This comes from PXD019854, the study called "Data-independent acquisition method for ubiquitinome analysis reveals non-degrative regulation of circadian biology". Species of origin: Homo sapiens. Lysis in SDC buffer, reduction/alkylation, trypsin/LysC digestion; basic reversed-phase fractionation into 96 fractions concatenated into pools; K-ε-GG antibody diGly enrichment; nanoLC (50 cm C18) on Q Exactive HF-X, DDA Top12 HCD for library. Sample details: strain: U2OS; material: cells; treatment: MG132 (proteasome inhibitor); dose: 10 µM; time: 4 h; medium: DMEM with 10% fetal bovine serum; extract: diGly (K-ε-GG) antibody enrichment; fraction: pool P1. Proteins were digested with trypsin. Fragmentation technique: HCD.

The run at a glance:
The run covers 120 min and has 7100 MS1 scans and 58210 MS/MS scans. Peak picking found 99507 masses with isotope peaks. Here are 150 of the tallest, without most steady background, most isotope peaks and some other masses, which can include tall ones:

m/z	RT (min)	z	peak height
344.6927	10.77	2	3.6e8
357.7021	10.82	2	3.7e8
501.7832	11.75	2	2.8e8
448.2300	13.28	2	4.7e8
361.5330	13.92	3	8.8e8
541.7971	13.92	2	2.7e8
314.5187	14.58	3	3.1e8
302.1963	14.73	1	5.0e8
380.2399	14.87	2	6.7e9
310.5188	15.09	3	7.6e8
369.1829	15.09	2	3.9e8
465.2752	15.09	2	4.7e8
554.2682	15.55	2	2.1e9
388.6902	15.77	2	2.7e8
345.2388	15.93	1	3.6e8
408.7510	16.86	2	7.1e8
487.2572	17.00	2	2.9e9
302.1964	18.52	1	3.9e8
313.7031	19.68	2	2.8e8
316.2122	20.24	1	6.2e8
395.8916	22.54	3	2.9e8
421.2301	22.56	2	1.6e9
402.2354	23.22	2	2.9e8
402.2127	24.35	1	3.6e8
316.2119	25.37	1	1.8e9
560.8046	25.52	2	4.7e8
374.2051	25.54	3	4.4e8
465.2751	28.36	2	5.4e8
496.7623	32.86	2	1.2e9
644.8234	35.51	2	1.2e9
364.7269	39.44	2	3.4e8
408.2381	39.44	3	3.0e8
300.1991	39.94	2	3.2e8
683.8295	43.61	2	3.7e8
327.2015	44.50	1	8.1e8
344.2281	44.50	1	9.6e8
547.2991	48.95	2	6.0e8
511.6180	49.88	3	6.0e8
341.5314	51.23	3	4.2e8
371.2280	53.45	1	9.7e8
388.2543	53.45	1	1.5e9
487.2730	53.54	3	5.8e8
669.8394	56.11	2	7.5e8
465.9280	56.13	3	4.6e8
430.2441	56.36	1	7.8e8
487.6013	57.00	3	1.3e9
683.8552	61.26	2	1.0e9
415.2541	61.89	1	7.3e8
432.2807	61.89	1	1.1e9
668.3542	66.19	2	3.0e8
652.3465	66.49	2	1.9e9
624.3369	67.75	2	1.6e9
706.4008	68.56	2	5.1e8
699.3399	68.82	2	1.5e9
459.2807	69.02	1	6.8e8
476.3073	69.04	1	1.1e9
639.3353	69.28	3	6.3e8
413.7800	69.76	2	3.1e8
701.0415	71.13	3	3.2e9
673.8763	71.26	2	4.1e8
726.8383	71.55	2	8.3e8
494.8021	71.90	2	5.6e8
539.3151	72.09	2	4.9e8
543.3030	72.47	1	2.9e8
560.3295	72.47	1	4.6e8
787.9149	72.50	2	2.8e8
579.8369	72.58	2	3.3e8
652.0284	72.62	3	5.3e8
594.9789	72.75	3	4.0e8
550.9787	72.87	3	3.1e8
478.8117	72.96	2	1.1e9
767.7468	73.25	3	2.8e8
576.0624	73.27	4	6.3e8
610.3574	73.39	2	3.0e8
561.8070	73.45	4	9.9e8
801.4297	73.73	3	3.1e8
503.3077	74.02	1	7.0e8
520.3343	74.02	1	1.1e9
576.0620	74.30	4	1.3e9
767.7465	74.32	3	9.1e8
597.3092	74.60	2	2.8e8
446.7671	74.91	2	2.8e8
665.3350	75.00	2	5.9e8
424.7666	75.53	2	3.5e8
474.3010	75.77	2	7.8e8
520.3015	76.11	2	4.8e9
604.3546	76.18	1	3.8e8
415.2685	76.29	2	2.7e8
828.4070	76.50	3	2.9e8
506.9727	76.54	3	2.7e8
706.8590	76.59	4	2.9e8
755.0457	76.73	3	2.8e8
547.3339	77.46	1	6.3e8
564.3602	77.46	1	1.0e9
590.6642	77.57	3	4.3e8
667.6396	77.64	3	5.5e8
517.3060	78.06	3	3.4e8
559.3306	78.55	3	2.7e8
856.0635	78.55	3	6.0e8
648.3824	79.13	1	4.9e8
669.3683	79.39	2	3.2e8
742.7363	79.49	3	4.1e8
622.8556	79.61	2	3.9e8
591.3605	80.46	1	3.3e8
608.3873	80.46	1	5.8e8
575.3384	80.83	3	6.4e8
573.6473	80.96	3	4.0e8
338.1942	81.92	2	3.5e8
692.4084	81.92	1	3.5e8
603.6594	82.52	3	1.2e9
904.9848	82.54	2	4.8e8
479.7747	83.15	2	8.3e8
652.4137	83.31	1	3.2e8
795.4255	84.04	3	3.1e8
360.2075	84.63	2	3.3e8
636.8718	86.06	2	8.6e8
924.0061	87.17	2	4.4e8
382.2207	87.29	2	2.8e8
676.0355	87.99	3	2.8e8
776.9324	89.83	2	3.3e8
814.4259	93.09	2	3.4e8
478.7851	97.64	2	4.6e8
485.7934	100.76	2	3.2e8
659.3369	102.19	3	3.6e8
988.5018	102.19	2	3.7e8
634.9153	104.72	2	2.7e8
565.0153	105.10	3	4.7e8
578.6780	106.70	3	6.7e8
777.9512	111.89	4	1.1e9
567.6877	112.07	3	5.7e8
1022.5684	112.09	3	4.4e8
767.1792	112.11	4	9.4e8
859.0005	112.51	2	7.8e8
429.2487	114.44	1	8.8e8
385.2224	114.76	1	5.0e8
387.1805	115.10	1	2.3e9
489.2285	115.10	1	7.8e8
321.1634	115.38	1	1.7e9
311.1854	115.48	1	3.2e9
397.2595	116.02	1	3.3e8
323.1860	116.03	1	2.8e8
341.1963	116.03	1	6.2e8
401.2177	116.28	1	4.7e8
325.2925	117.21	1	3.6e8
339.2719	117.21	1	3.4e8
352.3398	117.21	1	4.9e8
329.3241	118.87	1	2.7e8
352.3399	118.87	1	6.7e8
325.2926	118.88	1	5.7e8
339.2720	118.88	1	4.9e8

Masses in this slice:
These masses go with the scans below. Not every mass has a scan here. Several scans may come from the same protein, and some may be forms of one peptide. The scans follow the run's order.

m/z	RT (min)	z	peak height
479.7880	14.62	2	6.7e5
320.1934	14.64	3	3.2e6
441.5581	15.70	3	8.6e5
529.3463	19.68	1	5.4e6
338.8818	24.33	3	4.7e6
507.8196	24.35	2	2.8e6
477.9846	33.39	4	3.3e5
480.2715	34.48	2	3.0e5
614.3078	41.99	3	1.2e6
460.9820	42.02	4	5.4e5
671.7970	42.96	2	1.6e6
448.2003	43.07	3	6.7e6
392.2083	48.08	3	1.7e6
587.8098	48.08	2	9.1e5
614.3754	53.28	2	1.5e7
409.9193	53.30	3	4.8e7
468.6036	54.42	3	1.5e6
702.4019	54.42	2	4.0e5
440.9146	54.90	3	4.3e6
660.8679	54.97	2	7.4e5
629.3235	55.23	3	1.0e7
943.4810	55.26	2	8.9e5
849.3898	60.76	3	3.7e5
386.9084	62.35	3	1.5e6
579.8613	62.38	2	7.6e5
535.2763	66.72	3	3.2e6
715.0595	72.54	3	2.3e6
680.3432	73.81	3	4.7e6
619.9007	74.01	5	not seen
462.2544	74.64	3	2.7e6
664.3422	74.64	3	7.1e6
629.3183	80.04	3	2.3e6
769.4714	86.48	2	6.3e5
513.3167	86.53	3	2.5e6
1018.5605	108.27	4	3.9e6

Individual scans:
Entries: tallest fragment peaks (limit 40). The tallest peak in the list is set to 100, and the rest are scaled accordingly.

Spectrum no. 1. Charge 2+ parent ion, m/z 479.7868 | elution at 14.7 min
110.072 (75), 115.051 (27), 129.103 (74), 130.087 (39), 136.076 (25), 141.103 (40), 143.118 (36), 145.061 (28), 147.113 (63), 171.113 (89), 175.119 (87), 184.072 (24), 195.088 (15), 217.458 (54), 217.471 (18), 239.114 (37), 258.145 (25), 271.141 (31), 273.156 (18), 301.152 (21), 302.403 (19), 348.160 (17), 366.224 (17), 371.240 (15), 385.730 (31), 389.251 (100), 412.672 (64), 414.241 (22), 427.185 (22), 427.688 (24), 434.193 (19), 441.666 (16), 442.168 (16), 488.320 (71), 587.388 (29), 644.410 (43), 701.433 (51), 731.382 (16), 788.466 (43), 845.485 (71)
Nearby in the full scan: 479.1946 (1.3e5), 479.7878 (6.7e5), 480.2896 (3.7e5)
Proposed sequence: LGSGGVVK(+114.04)K
P(correct): 0.99
Assignments: 147.113 y1; 389.251 y2; 488.320 y3; 587.388 y4; 644.410 y5; 701.433 y6; 788.466 y7; 845.485 y8; 171.113 b2; 258.145 b3; 129.103 y1-H2O; 130.087 y1-NH3; 371.240 y2-H2O; 385.730 y7-H2O++; 414.241 y8-H2O++; 143.118 a2; 115.051 internal-GG; 145.061 internal-GS; 301.152 internal-SGGV

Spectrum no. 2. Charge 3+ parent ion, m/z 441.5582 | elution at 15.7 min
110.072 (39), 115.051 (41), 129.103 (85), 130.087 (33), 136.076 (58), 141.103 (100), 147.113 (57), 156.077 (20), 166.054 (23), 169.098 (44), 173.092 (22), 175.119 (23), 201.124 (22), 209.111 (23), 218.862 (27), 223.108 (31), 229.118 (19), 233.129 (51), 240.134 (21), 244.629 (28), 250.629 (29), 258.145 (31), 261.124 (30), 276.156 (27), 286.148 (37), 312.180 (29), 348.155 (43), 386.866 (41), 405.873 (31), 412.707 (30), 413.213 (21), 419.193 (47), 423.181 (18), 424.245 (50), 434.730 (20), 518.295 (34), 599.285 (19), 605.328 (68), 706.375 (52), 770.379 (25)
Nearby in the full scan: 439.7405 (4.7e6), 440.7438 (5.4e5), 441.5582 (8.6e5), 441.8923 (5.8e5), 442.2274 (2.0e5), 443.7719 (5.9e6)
Proposed sequence: APYSPTTSK(+114.04)EK
P(correct): 0.99
Assignments: 147.113 y1; 276.156 y2; 518.295 y3; 605.328 y4; 706.375 y5; 169.098 b2; 419.193 b4; 129.103 y1-H2O; 130.087 y1-NH3; 258.145 y2-H2O; 599.285 b6-H2O; 141.103 a2; 348.155 internal-PYS; 136.076 imm. Y

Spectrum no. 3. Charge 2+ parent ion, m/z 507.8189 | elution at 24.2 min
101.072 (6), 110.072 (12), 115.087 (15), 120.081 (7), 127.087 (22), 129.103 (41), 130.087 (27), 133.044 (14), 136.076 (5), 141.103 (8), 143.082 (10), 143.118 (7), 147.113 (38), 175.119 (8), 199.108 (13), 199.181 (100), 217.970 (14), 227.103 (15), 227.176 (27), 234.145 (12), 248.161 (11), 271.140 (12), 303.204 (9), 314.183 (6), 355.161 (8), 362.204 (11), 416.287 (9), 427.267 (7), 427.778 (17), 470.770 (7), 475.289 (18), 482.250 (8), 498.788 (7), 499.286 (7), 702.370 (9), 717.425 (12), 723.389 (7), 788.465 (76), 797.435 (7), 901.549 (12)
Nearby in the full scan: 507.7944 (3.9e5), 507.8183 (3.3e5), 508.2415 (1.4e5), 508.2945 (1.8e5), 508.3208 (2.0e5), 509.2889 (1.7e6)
Proposed sequence: IIAK(+114.04)LQSK
P(correct): 0.99
Assignments: 147.113 y1; 234.145 y2; 362.204 y3; 475.289 y4; 717.425 y5; 788.465 y6; 901.549 y7; 227.176 b2; 129.103 y1-H2O; 130.087 y1-NH3; 199.181 a2; 314.183 internal-AK(+114.04); 427.267 internal-IAK(+114.04); 101.072 imm. Q

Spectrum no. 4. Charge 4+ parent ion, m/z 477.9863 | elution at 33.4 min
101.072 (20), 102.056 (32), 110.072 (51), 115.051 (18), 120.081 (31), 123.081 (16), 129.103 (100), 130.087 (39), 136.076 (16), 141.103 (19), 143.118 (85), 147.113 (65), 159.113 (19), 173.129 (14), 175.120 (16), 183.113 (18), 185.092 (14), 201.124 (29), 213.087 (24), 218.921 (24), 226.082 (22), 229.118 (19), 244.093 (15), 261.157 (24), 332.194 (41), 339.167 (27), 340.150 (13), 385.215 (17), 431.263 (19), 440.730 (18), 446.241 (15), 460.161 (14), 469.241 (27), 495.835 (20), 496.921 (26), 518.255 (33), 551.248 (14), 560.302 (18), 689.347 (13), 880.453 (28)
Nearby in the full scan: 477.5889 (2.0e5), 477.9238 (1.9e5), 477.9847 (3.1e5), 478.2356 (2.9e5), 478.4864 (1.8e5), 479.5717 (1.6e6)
Proposed sequence: QDLPDAM(+15.99)K(+114.04)PHEIQEK
P(correct): 0.90
Assignments: 147.113 y1; 880.453 y7; 440.730 y7++; 518.255 y12+++; 244.093 b2; 129.103 y1-H2O; 130.087 y1-NH3; 226.082 b2-H2O; 339.167 b3-H2O; 340.150 b3-NH3; 551.248 b5-H2O; 101.072 a1; 102.056 imm. E; 110.072 imm. H

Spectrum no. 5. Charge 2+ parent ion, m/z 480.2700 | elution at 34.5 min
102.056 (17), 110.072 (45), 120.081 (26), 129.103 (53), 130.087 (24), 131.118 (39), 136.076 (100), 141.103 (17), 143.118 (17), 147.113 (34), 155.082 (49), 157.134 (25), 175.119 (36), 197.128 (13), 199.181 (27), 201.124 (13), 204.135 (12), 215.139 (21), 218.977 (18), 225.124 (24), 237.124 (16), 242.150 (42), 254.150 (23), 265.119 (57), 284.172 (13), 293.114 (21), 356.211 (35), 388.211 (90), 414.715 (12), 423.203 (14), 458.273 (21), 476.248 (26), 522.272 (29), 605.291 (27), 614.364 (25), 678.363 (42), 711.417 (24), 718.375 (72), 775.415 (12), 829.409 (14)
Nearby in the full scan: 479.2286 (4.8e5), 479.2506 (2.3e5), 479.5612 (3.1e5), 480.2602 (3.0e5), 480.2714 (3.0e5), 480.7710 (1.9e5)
Proposed sequence: IAPGVVTM(+15.99)R
P(correct): 0.80
Assignments: 175.119 y1; 423.203 y3; 522.272 y4; 678.363 y6; 775.415 y7; 388.211 y7++; 458.273 y4-CH4SO; 614.364 y6-CH4SO; 711.417 y7-CH4SO; 356.211 y7-CH4SO++; 157.134 a2; 254.150 internal-PGV

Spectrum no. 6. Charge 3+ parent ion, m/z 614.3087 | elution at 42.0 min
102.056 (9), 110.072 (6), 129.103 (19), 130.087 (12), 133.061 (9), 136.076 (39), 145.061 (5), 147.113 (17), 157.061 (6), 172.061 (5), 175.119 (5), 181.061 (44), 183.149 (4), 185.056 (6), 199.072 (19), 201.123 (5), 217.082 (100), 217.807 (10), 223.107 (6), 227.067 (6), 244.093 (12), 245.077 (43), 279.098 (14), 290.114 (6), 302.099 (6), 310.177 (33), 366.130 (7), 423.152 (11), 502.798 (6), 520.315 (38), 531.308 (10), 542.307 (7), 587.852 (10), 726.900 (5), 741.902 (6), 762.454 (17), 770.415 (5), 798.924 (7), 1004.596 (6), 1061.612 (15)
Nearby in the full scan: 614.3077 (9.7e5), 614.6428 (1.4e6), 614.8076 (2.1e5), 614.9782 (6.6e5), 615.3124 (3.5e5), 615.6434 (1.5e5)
Proposed sequence: DEGSYDLGK(+114.04)K(+114.04)PIYK
P(correct): 0.85
Assignments: 147.113 y1; 310.177 y2; 520.315 y4; 762.454 y5; 1004.596 y6; 502.798 y6++; 1061.612 y7; 531.308 y7++; 587.852 y8++; 726.900 y10++; 770.415 y11++; 798.924 y12++; 245.077 b2; 302.099 b3; 129.103 y1-H2O; 130.087 y1-NH3; 227.067 b2-H2O; 217.082 a2; 145.061 internal-GS; 279.098 internal-YD; 366.130 internal-SYD; 423.152 internal-GSYD; 542.307 internal-GK(+114.04)K(+114.04); 102.056 imm. E; 136.076 imm. Y

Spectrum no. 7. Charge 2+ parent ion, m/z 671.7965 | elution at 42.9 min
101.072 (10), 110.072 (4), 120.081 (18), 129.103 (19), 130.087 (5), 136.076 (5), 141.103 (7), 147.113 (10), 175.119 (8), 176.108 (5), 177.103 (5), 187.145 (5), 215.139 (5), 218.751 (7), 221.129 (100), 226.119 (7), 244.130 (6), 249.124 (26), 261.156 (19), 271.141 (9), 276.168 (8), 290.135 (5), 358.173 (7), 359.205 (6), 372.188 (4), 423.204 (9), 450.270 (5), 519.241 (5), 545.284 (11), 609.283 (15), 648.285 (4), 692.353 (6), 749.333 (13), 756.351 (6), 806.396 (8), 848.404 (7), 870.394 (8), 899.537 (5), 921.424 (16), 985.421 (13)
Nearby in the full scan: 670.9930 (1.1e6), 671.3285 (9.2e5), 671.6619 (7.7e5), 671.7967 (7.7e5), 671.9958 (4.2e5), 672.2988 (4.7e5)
Proposed sequence: DK(+114.04)DNFWM(+15.99)TR
P(correct): 0.99
Assignments: 175.119 y1; 276.168 y2; 423.204 y3; 609.283 y4; 756.351 y5; 870.394 y6; 985.421 y7; 358.173 b2; 359.205 y3-CH4SO; 545.284 y4-CH4SO; 692.353 y5-CH4SO; 806.396 y6-CH4SO; 921.424 y7-CH4SO; 120.081 imm. F

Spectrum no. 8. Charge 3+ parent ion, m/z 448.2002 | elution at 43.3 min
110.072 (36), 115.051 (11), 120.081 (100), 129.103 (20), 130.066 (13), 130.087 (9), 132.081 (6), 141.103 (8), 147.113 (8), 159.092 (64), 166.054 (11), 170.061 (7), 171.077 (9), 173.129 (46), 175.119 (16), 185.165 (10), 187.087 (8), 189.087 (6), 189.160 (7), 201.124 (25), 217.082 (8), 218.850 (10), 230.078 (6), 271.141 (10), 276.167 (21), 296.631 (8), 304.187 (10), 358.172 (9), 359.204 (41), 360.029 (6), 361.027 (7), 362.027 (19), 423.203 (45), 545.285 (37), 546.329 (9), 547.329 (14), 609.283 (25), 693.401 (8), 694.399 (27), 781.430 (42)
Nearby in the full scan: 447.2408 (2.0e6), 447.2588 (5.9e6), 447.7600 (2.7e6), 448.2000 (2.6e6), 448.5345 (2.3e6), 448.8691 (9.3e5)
The same neutral mass as scan 7, at another charge and at about the same time. The peaks in common include scan 7's b2, y1, y2, y3 and y4.
Proposed sequence: DK(+114.04)DNFWM(+15.99)TR
P(correct): 0.99
Assignments: 175.119 y1; 276.167 y2; 423.203 y3; 609.283 y4; 358.172 b2; 359.204 y3-CH4SO; 545.285 y4-CH4SO; 296.631 y4-NH3++; 171.077 b2-NH3++; 120.081 imm. F; 159.092 imm. W

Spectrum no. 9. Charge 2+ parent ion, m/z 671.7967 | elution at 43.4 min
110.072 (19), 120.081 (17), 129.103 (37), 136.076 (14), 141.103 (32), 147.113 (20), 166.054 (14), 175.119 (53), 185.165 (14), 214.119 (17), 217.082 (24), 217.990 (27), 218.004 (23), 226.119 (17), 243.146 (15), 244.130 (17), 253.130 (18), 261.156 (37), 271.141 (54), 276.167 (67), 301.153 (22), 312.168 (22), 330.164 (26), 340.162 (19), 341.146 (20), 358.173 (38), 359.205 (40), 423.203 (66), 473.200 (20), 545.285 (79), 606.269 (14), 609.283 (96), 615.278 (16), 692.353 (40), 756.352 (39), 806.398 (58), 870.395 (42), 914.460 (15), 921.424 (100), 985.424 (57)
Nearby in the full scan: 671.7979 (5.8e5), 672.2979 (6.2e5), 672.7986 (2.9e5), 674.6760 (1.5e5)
Same neutral mass as scan 8, in a different charge state and at about the same time. Shared peaks include that scan's b2, y1, y2, y3 and y4.
Proposed sequence: DK(+114.04)DNFWM(+15.99)TR
P(correct): 0.99
Assignments: 175.119 y1; 276.167 y2; 423.203 y3; 609.283 y4; 756.352 y5; 870.395 y6; 985.424 y7; 358.173 b2; 473.200 b3; 359.205 y3-CH4SO; 545.285 y4-CH4SO; 692.353 y5-CH4SO; 806.398 y6-CH4SO; 921.424 y7-CH4SO; 340.162 b2-H2O; 341.146 b2-NH3; 120.081 imm. F

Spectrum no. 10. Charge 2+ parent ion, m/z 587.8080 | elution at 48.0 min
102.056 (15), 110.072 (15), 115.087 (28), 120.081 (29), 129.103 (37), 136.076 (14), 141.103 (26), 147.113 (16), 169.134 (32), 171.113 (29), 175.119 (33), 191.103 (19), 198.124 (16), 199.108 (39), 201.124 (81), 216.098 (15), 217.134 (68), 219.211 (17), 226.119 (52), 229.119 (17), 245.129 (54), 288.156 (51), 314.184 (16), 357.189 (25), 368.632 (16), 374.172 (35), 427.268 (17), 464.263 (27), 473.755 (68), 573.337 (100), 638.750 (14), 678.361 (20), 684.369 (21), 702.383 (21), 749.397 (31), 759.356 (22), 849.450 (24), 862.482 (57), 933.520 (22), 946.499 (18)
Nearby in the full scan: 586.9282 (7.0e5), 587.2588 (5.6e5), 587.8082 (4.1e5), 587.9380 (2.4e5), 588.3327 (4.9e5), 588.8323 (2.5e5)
Proposed sequence: DLPFEPSK(+114.04)K
P(correct): 0.99
Assignments: 147.113 y1; 573.337 y4; 702.383 y5; 849.450 y6; 946.499 y7; 473.755 y7++; 229.119 b2; 129.103 y1-H2O; 684.369 y5-H2O; 201.124 a2; 374.172 internal-PFE; 102.056 imm. E; 120.081 imm. F

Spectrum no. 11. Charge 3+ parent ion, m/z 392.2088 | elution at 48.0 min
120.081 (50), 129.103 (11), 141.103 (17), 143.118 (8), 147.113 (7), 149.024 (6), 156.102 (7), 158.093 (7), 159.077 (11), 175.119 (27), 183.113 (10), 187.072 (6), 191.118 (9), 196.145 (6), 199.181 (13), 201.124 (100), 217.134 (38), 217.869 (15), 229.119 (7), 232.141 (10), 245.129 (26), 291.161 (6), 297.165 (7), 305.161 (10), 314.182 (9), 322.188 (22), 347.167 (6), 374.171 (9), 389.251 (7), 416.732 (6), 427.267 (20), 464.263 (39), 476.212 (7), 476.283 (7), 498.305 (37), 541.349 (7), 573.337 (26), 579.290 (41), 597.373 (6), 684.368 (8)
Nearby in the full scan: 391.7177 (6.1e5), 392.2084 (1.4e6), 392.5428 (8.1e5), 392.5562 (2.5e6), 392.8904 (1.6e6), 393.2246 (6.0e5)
The same neutral mass as scan 10, in a different charge state and at about the same time. The peaks in common include scan 10's b2, y1 and y4.
Proposed sequence: DLPFEPSK(+114.04)K
P(correct): 0.99
Assignments: 147.113 y1; 389.251 y2; 476.283 y3; 573.337 y4; 229.119 b2; 129.103 y1-H2O; 684.368 y5-H2O; 201.124 a2; 374.171 internal-PFE; 120.081 imm. F

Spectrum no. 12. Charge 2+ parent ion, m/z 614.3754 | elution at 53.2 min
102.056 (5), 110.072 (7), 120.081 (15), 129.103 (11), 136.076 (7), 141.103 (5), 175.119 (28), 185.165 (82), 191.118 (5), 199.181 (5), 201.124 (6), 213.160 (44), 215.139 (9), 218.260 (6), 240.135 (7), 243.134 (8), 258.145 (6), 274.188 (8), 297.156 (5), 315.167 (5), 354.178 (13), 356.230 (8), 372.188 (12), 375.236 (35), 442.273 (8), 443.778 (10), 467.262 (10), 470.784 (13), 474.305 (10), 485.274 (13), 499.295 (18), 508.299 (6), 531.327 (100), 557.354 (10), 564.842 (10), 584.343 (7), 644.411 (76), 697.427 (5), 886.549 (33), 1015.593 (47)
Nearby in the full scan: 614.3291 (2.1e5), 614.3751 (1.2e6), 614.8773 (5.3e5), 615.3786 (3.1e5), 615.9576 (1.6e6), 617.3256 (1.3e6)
Proposed sequence: VLEK(+114.04)LGVTVR
P(correct): 0.99
Assignments: 175.119 y1; 274.188 y2; 375.236 y3; 474.305 y4; 531.327 y5; 644.411 y6; 886.549 y7; 443.778 y7++; 1015.593 y8; 508.299 y8++; 564.842 y9++; 213.160 b2; 584.343 b4; 697.427 b5; 499.295 y8-H2O++; 185.165 a2; 201.124 internal-VT; 215.139 internal-LE-CO; 240.135 internal-GVT-H2O; 243.134 internal-LE; 258.145 internal-GVT; 354.178 internal-EK(+114.04)-H2O; 356.230 internal-K(+114.04)L; 372.188 internal-EK(+114.04); 467.262 internal-LEK(+114.04)-H2O; 485.274 internal-LEK(+114.04); 102.056 imm. E

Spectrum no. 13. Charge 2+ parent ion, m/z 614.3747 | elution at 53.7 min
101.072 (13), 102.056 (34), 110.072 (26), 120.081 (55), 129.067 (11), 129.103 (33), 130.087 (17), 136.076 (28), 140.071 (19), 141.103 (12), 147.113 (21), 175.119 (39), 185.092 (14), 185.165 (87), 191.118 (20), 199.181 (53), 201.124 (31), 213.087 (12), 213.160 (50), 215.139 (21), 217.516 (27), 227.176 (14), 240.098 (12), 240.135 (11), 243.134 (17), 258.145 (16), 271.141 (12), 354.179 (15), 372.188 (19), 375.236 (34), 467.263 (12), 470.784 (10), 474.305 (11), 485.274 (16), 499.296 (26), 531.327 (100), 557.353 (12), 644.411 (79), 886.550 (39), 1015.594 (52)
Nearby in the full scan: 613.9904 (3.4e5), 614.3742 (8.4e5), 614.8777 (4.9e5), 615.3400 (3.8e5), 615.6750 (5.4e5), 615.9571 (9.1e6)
Same precursor as scan 12. Shared peaks include that scan's b2, y1, y3, y4, y5, y6, y7 and y8.
Proposed sequence: VLEK(+114.04)LGVTVR
P(correct): 0.99
Assignments: 175.119 y1; 375.236 y3; 474.305 y4; 531.327 y5; 644.411 y6; 886.550 y7; 1015.594 y8; 213.160 b2; 499.296 y8-H2O++; 185.165 a2; 201.124 internal-VT; 215.139 internal-LE-CO; 240.135 internal-GVT-H2O; 243.134 internal-LE; 258.145 internal-GVT; 354.179 internal-EK(+114.04)-H2O; 372.188 internal-EK(+114.04); 467.263 internal-LEK(+114.04)-H2O; 485.274 internal-LEK(+114.04); 102.056 imm. E

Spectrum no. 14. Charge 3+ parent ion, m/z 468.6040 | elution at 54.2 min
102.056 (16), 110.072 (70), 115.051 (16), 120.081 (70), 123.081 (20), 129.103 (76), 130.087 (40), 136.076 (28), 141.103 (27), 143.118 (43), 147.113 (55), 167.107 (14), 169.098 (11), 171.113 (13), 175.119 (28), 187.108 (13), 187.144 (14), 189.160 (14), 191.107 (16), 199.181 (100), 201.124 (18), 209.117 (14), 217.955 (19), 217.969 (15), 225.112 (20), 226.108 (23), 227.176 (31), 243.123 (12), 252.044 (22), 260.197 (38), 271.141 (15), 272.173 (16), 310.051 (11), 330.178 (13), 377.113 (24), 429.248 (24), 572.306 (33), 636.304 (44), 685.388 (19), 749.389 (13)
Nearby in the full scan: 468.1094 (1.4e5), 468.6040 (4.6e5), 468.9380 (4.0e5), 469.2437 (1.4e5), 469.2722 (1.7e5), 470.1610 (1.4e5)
Proposed sequence: LIK(+114.04)SVINM(+15.99)DIK
P(correct): 0.99
Assignments: 147.113 y1; 260.197 y2; 636.304 y5; 749.389 y6; 227.176 b2; 129.103 y1-H2O; 130.087 y1-NH3; 572.306 y5-CH4SO; 685.388 y6-CH4SO; 199.181 a2; 377.113 internal-NM(+15.99)D; 429.248 internal-K(+114.04)SV

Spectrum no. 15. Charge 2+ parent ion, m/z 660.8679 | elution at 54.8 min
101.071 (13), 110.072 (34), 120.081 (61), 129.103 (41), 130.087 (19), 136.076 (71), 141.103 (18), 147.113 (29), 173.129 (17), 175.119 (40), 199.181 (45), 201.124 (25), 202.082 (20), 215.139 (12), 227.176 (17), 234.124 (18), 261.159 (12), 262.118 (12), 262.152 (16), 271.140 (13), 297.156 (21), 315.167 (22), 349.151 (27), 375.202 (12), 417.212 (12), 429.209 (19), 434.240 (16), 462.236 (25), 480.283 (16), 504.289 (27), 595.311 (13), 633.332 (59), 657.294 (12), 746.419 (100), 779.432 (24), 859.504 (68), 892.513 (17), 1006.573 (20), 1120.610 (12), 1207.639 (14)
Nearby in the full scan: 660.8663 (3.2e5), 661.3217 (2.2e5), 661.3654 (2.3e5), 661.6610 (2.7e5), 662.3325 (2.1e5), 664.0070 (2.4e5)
Proposed sequence: ISNFLLEK(+114.04)SR
P(correct): 0.99
Assignments: 175.119 y1; 262.152 y2; 504.289 y3; 633.332 y4; 746.419 y5; 859.504 y6; 1006.573 y7; 1120.610 y8; 1207.639 y9; 201.124 b2; 315.167 b3; 462.236 b4; 297.156 b3-H2O; 173.129 a2; 434.240 a4; 199.181 internal-LL-CO; 202.082 internal-SN; 227.176 internal-LL; 234.124 internal-NF-CO; 261.159 internal-FL; 262.118 internal-NF; 349.151 internal-SNF; 375.202 internal-NFL; 120.081 imm. F

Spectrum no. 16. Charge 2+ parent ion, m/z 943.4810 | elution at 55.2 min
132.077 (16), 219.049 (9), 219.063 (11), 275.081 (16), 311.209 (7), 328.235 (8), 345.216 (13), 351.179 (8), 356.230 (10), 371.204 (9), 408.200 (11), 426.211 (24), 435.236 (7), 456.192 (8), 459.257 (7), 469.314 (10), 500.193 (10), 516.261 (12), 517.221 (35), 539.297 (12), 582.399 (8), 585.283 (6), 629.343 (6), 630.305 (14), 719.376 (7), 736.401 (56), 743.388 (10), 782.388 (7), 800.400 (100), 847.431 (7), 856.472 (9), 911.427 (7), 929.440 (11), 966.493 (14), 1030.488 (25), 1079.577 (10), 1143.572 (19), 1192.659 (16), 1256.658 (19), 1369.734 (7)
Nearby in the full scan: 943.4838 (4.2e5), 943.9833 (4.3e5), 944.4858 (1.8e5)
Proposed sequence: NC(+57.02)K(+114.04)ILLTEPPM(+15.99)NPTK
P(correct): 0.99
Assignments: 345.216 y3; 459.257 y4; 800.400 y7; 929.440 y8; 1030.488 y9; 1143.572 y10; 1256.658 y11; 1369.734 y12; 275.081 b2; 517.221 b3; 630.305 b4; 743.388 b5; 856.472 b6; 736.401 y7-CH4SO; 782.388 y7-H2O; 911.427 y8-H2O; 966.493 y9-CH4SO; 1079.577 y10-CH4SO; 1192.659 y11-CH4SO; 500.193 b3-NH3; 328.235 internal-K(+114.04)I-CO; 356.230 internal-K(+114.04)I; 456.192 internal-PPM(+15.99)N; 469.314 internal-K(+114.04)IL; 516.261 internal-C(+57.02)K(+114.04)I; 582.399 internal-K(+114.04)ILL; 629.343 internal-C(+57.02)K(+114.04)IL

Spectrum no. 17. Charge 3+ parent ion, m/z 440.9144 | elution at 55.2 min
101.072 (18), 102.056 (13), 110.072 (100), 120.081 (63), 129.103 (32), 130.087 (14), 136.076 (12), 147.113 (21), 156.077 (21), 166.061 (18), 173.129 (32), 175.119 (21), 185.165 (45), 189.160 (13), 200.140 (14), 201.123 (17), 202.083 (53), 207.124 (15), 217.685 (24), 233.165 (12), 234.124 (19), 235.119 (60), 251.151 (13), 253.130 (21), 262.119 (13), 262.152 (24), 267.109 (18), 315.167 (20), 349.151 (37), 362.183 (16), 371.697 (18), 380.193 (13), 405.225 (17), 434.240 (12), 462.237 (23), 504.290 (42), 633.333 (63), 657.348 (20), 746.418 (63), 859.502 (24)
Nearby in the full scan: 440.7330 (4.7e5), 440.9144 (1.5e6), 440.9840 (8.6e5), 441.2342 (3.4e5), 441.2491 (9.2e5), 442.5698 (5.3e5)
Same neutral mass as scan 15, at another charge and at about the same time. Recurring here: that scan's b3, b4, y1, y2, y3, y4, y5 and y6.
Proposed sequence: ISNFLLEK(+114.04)SR
P(correct): 0.99
Assignments: 175.119 y1; 262.152 y2; 504.290 y3; 633.333 y4; 746.418 y5; 859.502 y6; 201.123 b2; 315.167 b3; 462.237 b4; 173.129 a2; 434.240 a4; 349.151 internal-SNF; 102.056 imm. E; 120.081 imm. F

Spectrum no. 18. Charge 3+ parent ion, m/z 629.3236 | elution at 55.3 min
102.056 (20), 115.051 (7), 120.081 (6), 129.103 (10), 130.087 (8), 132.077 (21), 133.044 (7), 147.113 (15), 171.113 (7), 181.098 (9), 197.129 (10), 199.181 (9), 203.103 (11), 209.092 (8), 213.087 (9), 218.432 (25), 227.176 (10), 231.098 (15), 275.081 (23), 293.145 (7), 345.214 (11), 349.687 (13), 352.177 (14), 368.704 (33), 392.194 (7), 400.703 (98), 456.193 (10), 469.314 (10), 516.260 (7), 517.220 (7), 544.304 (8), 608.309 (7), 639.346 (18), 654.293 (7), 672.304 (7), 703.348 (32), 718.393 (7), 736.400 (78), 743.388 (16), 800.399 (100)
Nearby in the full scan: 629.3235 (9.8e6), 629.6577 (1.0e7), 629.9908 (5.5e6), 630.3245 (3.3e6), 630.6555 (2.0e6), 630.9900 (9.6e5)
The same neutral mass as scan 16, at another charge and at about the same time. The peaks in common include scan 16's b2, b3, b5, y3 and y7.
Proposed sequence: NC(+57.02)K(+114.04)ILLTEPPM(+15.99)NPTK
P(correct): 0.99
Assignments: 147.113 y1; 345.214 y3; 703.348 y6; 352.177 y6++; 800.399 y7; 400.703 y7++; 275.081 b2; 517.220 b3; 743.388 b5; 129.103 y1-H2O; 130.087 y1-NH3; 639.346 y6-CH4SO; 736.400 y7-CH4SO; 368.704 y7-CH4SO++; 392.194 y7-NH3++; 199.181 internal-IL-CO; 203.103 internal-TE-CO; 213.087 internal-TE-H2O; 227.176 internal-IL; 231.098 internal-TE; 456.193 internal-PPM(+15.99)N; 469.314 internal-K(+114.04)IL; 516.260 internal-C(+57.02)K(+114.04)I; 654.293 internal-PPM(+15.99)NPT; 102.056 imm. E; 133.044 imm. C(cam)

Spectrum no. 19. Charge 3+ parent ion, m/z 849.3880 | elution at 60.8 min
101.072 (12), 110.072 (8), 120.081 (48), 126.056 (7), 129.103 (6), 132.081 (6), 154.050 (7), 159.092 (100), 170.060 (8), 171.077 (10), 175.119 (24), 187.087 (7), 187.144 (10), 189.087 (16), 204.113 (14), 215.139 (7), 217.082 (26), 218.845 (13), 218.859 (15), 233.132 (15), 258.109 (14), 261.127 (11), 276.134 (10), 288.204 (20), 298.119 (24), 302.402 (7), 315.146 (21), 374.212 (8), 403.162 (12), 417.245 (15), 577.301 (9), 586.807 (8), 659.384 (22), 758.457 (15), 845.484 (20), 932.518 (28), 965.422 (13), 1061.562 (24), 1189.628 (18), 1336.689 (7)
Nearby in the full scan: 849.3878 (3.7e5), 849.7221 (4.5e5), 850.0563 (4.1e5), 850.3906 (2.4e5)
Proposed sequence: SEWQSM(+15.99)TQESFQESSVK(+114.04)ELR
P(correct): 0.99
Assignments: 175.119 y1; 288.204 y2; 417.245 y3; 659.384 y4; 758.457 y5; 845.484 y6; 932.518 y7; 1061.562 y8; 1189.628 y9; 1336.689 y10; 217.082 b2; 403.162 b3; 189.087 a2; 258.109 internal-QE; 276.134 internal-FQ; 315.146 internal-WQ; 101.072 imm. Q; 120.081 imm. F; 159.092 imm. W

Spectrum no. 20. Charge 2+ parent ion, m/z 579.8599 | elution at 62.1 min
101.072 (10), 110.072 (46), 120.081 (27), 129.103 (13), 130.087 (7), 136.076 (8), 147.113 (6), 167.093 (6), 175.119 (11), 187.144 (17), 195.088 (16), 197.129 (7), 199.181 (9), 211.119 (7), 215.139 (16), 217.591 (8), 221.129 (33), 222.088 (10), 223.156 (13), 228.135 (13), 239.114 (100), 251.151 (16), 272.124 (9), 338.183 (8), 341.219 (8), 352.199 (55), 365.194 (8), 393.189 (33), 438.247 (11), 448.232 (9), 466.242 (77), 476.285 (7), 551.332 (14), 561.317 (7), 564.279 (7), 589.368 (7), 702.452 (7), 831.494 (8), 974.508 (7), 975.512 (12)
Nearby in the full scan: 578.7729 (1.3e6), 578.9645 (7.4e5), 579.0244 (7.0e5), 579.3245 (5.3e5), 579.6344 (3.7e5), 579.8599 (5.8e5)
Proposed sequence: ITIEILK(+114.04)SK
P(correct): 0.90
Assignments: 147.113 y1; 476.285 y3; 589.368 y4; 702.452 y5; 831.494 y6; 215.139 b2; 129.103 y1-H2O; 130.087 y1-NH3; 197.129 b2-H2O; 187.144 a2

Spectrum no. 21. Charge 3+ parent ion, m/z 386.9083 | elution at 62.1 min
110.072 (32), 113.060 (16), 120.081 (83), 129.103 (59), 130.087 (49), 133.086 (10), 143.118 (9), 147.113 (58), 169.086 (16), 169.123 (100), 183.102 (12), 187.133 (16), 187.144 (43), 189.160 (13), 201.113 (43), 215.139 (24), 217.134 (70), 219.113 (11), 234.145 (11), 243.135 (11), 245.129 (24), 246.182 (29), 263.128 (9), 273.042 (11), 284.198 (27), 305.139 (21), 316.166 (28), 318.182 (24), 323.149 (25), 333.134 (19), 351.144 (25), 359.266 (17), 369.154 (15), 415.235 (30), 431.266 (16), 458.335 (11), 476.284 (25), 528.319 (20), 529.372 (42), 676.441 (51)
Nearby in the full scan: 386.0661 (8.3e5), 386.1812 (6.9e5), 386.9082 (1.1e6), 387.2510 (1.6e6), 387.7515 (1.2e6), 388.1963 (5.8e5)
Same neutral mass as scan 20, at another charge and at about the same time. Shared peaks include scan 20's b2, y1 and y3.
Proposed sequence: ITIEILK(+114.04)SK
P(correct): 0.95
Assignments: 147.113 y1; 234.145 y2; 476.284 y3; 215.139 b2; 129.103 y1-H2O; 130.087 y1-NH3; 187.144 a2

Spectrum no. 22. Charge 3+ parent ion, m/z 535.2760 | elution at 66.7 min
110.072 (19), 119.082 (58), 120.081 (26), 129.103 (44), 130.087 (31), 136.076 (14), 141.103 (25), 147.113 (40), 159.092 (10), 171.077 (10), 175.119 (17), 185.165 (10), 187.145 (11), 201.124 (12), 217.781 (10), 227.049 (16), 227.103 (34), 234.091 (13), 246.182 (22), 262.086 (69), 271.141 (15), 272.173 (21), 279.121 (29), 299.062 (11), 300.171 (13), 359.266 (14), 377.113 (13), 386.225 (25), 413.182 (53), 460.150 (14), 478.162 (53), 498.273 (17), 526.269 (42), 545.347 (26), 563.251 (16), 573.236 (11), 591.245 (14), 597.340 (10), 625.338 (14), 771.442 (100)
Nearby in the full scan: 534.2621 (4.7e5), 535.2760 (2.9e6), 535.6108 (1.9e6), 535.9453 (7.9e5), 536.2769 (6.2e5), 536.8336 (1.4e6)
Proposed sequence: TC(+57.02)TDIK(+114.04)PEWLVK
P(correct): 0.99
Assignments: 147.113 y1; 246.182 y2; 359.266 y3; 545.347 y4; 771.442 y6; 386.225 y6++; 262.086 b2; 478.162 b4; 591.245 b5; 129.103 y1-H2O; 130.087 y1-NH3; 460.150 b4-H2O; 573.236 b5-H2O; 234.091 a2; 563.251 a5; 227.103 internal-PE; 300.171 internal-WL; 377.113 internal-C(+57.02)TD; 413.182 internal-PEW; 526.269 internal-PEWL; 625.338 internal-PEWLV; 159.092 imm. W

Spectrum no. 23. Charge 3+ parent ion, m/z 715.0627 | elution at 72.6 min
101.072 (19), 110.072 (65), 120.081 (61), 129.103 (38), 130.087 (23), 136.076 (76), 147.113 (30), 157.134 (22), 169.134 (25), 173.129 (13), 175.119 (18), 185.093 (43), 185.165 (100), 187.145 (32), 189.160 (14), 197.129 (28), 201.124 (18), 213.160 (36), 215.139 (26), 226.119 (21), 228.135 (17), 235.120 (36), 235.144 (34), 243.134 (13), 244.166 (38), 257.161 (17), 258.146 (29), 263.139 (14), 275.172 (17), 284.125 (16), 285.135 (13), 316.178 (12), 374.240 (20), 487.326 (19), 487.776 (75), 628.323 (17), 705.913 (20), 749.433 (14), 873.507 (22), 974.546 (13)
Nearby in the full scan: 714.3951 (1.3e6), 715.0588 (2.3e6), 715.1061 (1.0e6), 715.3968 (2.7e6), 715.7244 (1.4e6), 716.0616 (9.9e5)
Proposed sequence: LVTK(+114.04)HFPGEFGSEILVQK
P(correct): 0.90
Assignments: 147.113 y1; 275.172 y2; 374.240 y3; 487.326 y4; 244.166 y4++; 873.507 y8; 213.160 b2; 129.103 y1-H2O; 130.087 y1-NH3; 257.161 y2-H2O; 258.146 y2-NH3; 185.165 a2; 284.125 internal-PGE; 628.323 internal-TK(+114.04)HF; 101.072 imm. Q; 110.072 imm. H; 120.081 imm. F

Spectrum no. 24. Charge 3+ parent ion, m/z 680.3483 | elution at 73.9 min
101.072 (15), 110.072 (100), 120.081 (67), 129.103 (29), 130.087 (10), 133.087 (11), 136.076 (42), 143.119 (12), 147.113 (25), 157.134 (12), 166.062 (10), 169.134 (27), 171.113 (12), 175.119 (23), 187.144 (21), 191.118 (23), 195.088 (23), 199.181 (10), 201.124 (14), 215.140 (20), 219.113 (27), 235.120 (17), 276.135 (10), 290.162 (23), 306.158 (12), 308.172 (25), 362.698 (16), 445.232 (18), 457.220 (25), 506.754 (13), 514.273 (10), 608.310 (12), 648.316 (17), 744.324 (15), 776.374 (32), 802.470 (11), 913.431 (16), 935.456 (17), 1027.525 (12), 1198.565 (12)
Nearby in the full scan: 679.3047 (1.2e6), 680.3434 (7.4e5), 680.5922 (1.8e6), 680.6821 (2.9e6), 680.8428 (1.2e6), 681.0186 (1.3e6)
Proposed sequence: HGIHPSLVADVHQYFYR
P(correct): 0.99
Assignments: 175.119 y1; 648.316 y4; 776.374 y5; 913.431 y6; 457.220 y6++; 506.754 y7++; 1198.565 y9; 195.088 b2; 308.172 b3; 445.232 b4; 1027.525 b10; 514.273 b10++; 290.162 b3-H2O; 306.158 b6-H2O++; 362.698 b7-H2O++; 143.119 internal-GI-CO; 171.113 internal-GI; 201.124 internal-SL; 235.120 internal-HP; 101.072 imm. Q; 110.072 imm. H; 120.081 imm. F; 136.076 imm. Y

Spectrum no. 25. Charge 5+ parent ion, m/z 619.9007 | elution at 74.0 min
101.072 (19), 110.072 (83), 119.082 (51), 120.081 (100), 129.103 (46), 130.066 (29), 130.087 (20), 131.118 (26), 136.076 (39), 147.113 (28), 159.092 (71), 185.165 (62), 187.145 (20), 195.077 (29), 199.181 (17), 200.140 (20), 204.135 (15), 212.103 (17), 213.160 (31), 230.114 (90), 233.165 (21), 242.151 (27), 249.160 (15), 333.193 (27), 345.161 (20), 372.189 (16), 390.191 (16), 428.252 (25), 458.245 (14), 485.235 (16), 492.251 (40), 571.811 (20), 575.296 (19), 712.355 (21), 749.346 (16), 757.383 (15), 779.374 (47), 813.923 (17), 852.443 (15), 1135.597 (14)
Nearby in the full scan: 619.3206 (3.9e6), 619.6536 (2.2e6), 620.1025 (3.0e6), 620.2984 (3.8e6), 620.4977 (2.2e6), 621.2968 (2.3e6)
Proposed sequence: LQM(+15.99)QIGSHEHFNSWNQGFIIHHYAGK
P(correct): 0.60
Assignments: 147.113 y1; 204.135 y2; 575.296 y5; 712.355 y6; 571.811 y10++; 242.151 b2; 129.103 y1-H2O; 130.087 y1-NH3; 101.072 imm. Q; 110.072 imm. H; 120.081 imm. F; 136.076 imm. Y; 159.092 imm. W

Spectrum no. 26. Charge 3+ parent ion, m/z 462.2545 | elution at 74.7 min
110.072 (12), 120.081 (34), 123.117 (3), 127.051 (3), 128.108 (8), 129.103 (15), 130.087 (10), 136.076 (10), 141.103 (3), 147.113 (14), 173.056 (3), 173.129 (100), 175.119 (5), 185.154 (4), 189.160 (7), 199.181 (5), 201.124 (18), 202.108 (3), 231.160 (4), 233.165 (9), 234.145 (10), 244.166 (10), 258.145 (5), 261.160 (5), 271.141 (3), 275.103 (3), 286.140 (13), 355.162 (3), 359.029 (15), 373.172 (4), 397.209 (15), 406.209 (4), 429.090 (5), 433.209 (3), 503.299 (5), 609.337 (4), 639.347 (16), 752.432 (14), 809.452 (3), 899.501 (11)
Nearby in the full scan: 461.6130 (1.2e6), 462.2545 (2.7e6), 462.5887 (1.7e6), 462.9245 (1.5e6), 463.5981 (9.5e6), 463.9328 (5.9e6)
Proposed sequence: SIGDIFLK(+114.04)YSK
P(correct): 0.99
Assignments: 147.113 y1; 234.145 y2; 397.209 y3; 639.347 y4; 752.432 y5; 899.501 y6; 201.124 b2; 258.145 b3; 373.172 b4; 129.103 y1-H2O; 130.087 y1-NH3; 355.162 b4-H2O; 173.129 a2; 173.056 internal-GD; 233.165 internal-IF-CO; 261.160 internal-IF; 286.140 internal-IGD; 406.209 internal-K(+114.04)Y; 433.209 internal-GDIF; 503.299 internal-FLK(+114.04); 120.081 imm. F; 136.076 imm. Y

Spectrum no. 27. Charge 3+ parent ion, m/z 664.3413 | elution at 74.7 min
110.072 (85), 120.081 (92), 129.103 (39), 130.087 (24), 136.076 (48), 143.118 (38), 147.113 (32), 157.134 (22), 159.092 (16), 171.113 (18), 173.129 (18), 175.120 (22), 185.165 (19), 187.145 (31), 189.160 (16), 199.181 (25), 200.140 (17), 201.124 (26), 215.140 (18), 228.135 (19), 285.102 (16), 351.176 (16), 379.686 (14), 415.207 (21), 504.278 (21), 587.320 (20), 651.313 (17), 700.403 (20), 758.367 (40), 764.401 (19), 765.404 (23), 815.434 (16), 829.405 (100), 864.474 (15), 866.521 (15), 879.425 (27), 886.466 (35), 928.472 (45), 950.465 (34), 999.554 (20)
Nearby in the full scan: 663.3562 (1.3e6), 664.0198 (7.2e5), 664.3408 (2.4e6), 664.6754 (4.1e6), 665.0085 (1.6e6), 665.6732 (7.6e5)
Proposed sequence: HM(+15.99)VFLGGAVLADIM(+15.99)K(+114.04)DK
P(correct): 0.99
Assignments: 147.113 y1; 504.278 y3; 651.313 y4; 764.401 y5; 879.425 y6; 950.465 y7; 285.102 b2; 351.176 b6++; 758.367 b7; 379.686 b7++; 829.405 b8; 415.207 b8++; 928.472 b9; 129.103 y1-H2O; 130.087 y1-NH3; 587.320 y4-CH4SO; 700.403 y5-CH4SO; 886.466 y7-CH4SO; 999.554 y8-CH4SO; 765.404 b8-CH4SO; 864.474 b9-CH4SO; 143.118 internal-LG-CO; 171.113 internal-LG; 228.135 internal-LGG; 110.072 imm. H; 120.081 imm. F

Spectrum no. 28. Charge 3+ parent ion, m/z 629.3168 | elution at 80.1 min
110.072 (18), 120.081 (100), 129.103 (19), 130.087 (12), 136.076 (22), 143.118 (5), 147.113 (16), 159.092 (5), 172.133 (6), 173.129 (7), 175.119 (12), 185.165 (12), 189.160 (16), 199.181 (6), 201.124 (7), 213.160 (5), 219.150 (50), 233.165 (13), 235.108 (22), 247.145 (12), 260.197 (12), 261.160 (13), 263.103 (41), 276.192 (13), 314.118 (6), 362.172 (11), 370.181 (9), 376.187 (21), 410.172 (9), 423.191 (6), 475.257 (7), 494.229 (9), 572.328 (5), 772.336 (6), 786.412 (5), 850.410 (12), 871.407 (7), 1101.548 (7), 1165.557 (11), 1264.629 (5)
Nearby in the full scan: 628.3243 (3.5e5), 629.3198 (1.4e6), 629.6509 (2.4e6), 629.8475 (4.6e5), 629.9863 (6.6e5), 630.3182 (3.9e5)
Proposed sequence: VFDFLVDSINK(+114.04)AM(+15.99)EK
P(correct): 0.99
Assignments: 147.113 y1; 423.191 y3; 494.229 y4; 850.410 y6; 1165.557 y9; 1264.629 y10; 247.145 b2; 362.172 b3; 129.103 y1-H2O; 130.087 y1-NH3; 786.412 y6-CH4SO; 219.150 a2; 173.129 internal-SI-CO; 185.165 internal-LV-CO; 201.124 internal-SI; 213.160 internal-LV; 233.165 internal-FL-CO; 235.108 internal-FD-CO; 261.160 internal-FL; 263.103 internal-FD; 376.187 internal-DFL; 410.172 internal-FDF; 475.257 internal-DFLV; 120.081 imm. F

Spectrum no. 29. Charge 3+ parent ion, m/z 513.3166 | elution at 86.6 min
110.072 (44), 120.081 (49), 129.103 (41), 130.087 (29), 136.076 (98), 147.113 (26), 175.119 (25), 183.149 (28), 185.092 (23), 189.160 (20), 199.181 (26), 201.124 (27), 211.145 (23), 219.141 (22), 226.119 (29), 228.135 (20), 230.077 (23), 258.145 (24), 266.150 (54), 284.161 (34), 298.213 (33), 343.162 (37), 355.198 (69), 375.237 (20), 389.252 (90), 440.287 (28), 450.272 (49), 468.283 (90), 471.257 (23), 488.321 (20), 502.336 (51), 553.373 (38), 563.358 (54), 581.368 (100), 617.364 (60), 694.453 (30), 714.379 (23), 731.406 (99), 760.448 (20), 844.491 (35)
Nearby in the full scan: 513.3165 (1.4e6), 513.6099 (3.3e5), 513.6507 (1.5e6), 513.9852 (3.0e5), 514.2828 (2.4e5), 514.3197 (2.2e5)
Proposed sequence: LPSVALLLNDLK(+114.04)K
P(correct): 0.99
Assignments: 147.113 y1; 389.252 y2; 502.336 y3; 617.364 y4; 731.406 y5; 844.491 y6; 211.145 b2; 468.283 b5; 581.368 b6; 694.453 b7; 129.103 y1-H2O; 130.087 y1-NH3; 714.379 y5-NH3; 450.272 b5-H2O; 563.358 b6-H2O; 183.149 a2; 440.287 a5; 553.373 a6; 185.092 internal-PS; 228.135 internal-LN; 230.077 internal-ND; 258.145 internal-SVA; 266.150 internal-PSV-H2O; 284.161 internal-PSV; 298.213 internal-ALL; 343.162 internal-LND; 355.198 internal-PSVA; 471.257 internal-DLK(+114.04)

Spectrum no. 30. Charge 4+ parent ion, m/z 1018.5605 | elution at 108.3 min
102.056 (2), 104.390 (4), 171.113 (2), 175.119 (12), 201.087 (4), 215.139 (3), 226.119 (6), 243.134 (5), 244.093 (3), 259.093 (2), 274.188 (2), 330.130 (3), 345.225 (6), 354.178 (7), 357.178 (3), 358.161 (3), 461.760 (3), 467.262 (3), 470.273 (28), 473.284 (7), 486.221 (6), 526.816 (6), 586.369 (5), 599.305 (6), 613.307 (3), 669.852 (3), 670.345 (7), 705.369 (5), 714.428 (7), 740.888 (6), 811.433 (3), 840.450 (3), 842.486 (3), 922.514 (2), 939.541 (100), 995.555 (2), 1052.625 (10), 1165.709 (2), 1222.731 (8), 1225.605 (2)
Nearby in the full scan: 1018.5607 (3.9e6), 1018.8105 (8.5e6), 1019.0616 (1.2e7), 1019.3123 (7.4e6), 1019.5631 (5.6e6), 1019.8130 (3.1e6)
Proposed sequence: LEDQLAGLQQELAALALK(+114.04)QSSVAEEVGLLPQQIQAVR
P(correct): 0.99
Assignments: 175.119 y1; 274.188 y2; 345.225 y3; 473.284 y4; 586.369 y5; 714.428 y6; 842.486 y7; 939.541 y8; 470.273 y8++; 1052.625 y9; 526.816 y9++; 1165.709 y10; 1222.731 y11; 243.134 b2; 358.161 b3; 486.221 b4; 599.305 b5; 670.345 b6; 840.450 b8; 1225.605 b11; 922.514 y8-NH3; 461.760 y8-NH3++; 215.139 a2; 171.113 internal-GL; 201.087 internal-AE; 226.119 internal-PQ; 244.093 internal-DQ; 259.093 internal-EE; 330.130 internal-AEE; 354.178 internal-PQQ; 357.178 internal-DQL; 467.262 internal-LPQQ; 102.056 imm. E

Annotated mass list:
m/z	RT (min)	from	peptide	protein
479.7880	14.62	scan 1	LGSGGVVK(+114.04)K	VCPIP1
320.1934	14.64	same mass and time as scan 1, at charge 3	LGSGGVVK(+114.04)K	VCPIP1
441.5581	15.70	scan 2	APYSPTTSK(+114.04)EK	VCPIP1
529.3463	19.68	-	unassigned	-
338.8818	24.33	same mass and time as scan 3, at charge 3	IIAK(+114.04)LQSK	DHX15
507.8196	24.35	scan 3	IIAK(+114.04)LQSK	DHX15
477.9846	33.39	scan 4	QDLPDAM(+15.99)K(+114.04)PHEIQEK	ARF6
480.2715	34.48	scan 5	IAPGVVTM(+15.99)R (uncertain)	VCPIP1, if the peptide is right
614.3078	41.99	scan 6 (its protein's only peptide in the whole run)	DEGSYDLGK(+114.04)K(+114.04)PIYK	SDC4 (rests on one peptide)
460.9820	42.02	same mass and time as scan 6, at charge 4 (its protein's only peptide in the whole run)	DEGSYDLGK(+114.04)K(+114.04)PIYK	SDC4 (rests on one peptide)
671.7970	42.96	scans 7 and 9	DK(+114.04)DNFWM(+15.99)TR	ACTR2
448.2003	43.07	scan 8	DK(+114.04)DNFWM(+15.99)TR	ACTR2
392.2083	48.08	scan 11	DLPFEPSK(+114.04)K	ECT2
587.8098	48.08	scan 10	DLPFEPSK(+114.04)K	ECT2
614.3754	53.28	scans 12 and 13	VLEK(+114.04)LGVTVR	ACTR2
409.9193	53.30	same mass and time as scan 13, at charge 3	VLEK(+114.04)LGVTVR	ACTR2
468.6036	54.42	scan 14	LIK(+114.04)SVINM(+15.99)DIK	ECT2
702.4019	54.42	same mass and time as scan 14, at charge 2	LIK(+114.04)SVINM(+15.99)DIK	ECT2
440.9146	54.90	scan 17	ISNFLLEK(+114.04)SR	MYO1E (or a close relative)
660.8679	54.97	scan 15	ISNFLLEK(+114.04)SR	MYO1E (or a close relative)
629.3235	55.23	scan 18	NC(+57.02)K(+114.04)ILLTEPPM(+15.99)NPTK	ACTR2
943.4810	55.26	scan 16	NC(+57.02)K(+114.04)ILLTEPPM(+15.99)NPTK	ACTR2
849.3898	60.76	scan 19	SEWQSM(+15.99)TQESFQESSVK(+114.04)ELR	SUN2
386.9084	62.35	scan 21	ITIEILK(+114.04)SK	VCPIP1
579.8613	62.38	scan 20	ITIEILK(+114.04)SK	VCPIP1
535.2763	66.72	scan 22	TC(+57.02)TDIK(+114.04)PEWLVK	DHX15
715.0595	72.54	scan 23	LVTK(+114.04)HFPGEFGSEILVQK	VCPIP1
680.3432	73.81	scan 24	HGIHPSLVADVHQYFYR	VCPIP1
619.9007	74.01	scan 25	LQM(+15.99)QIGSHEHFNSWNQGFIIHHYAGK (uncertain)	MYO1E, if the peptide is right
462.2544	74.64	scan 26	SIGDIFLK(+114.04)YSK	ECT2
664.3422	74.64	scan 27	HM(+15.99)VFLGGAVLADIM(+15.99)K(+114.04)DK	ACTR2
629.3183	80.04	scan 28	VFDFLVDSINK(+114.04)AM(+15.99)EK	MYO1E
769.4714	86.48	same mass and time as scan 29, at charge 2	LPSVALLLNDLK(+114.04)K	ECT2
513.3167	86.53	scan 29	LPSVALLLNDLK(+114.04)K	ECT2
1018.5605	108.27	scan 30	LEDQLAGLQQELAALALK(+114.04)QSSVAEEVGLLPQQIQAVR	SUN2

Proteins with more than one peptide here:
- Scans 1, 2, 20, 21, 23 and 24: 5 peptides of Deubiquitinating protein VCPIP1 (VCPIP1, Q96JH7). These scans cover residues 425-441, 629-646, 765-775, 846-854 and 1006-1014 of its 1222 residues. Scan 5 may belong here too.
- Scans 3 and 22: 2 peptides of ATP-dependent RNA helicase DHX15 (DHX15, O43143). These scans cover residues 749-760 and 783-790 of its 795 residues.
- Scans 7, 8, 9, 12, 13, 16, 18 and 27: 4 peptides of Actin-related protein 2 (ACTR2, P61160). These scans cover residues 104-118, 352-375 and 385-394 of its 394 residues.
- Scans 10, 11, 14, 26 and 29: 4 peptides of Protein ECT2 (ECT2, Q9H8V3). These scans cover residues 94-104, 320-328, 531-541 and 600-612 of its 914 residues.
- Scans 15, 17 and 28: 2 peptides of Unconventional myosin-Ie (MYO1E, Q12965). These scans cover residues 189-198 and 363-377 of its 1108 residues. 1 of the peptides could also come from a close relative. Scan 25 may belong here too.
- Scans 19 and 30: 2 peptides of SUN domain-containing protein 2 (SUN2, Q9UH99). These scans cover residues 393-412 and 414-450 of its 717 residues.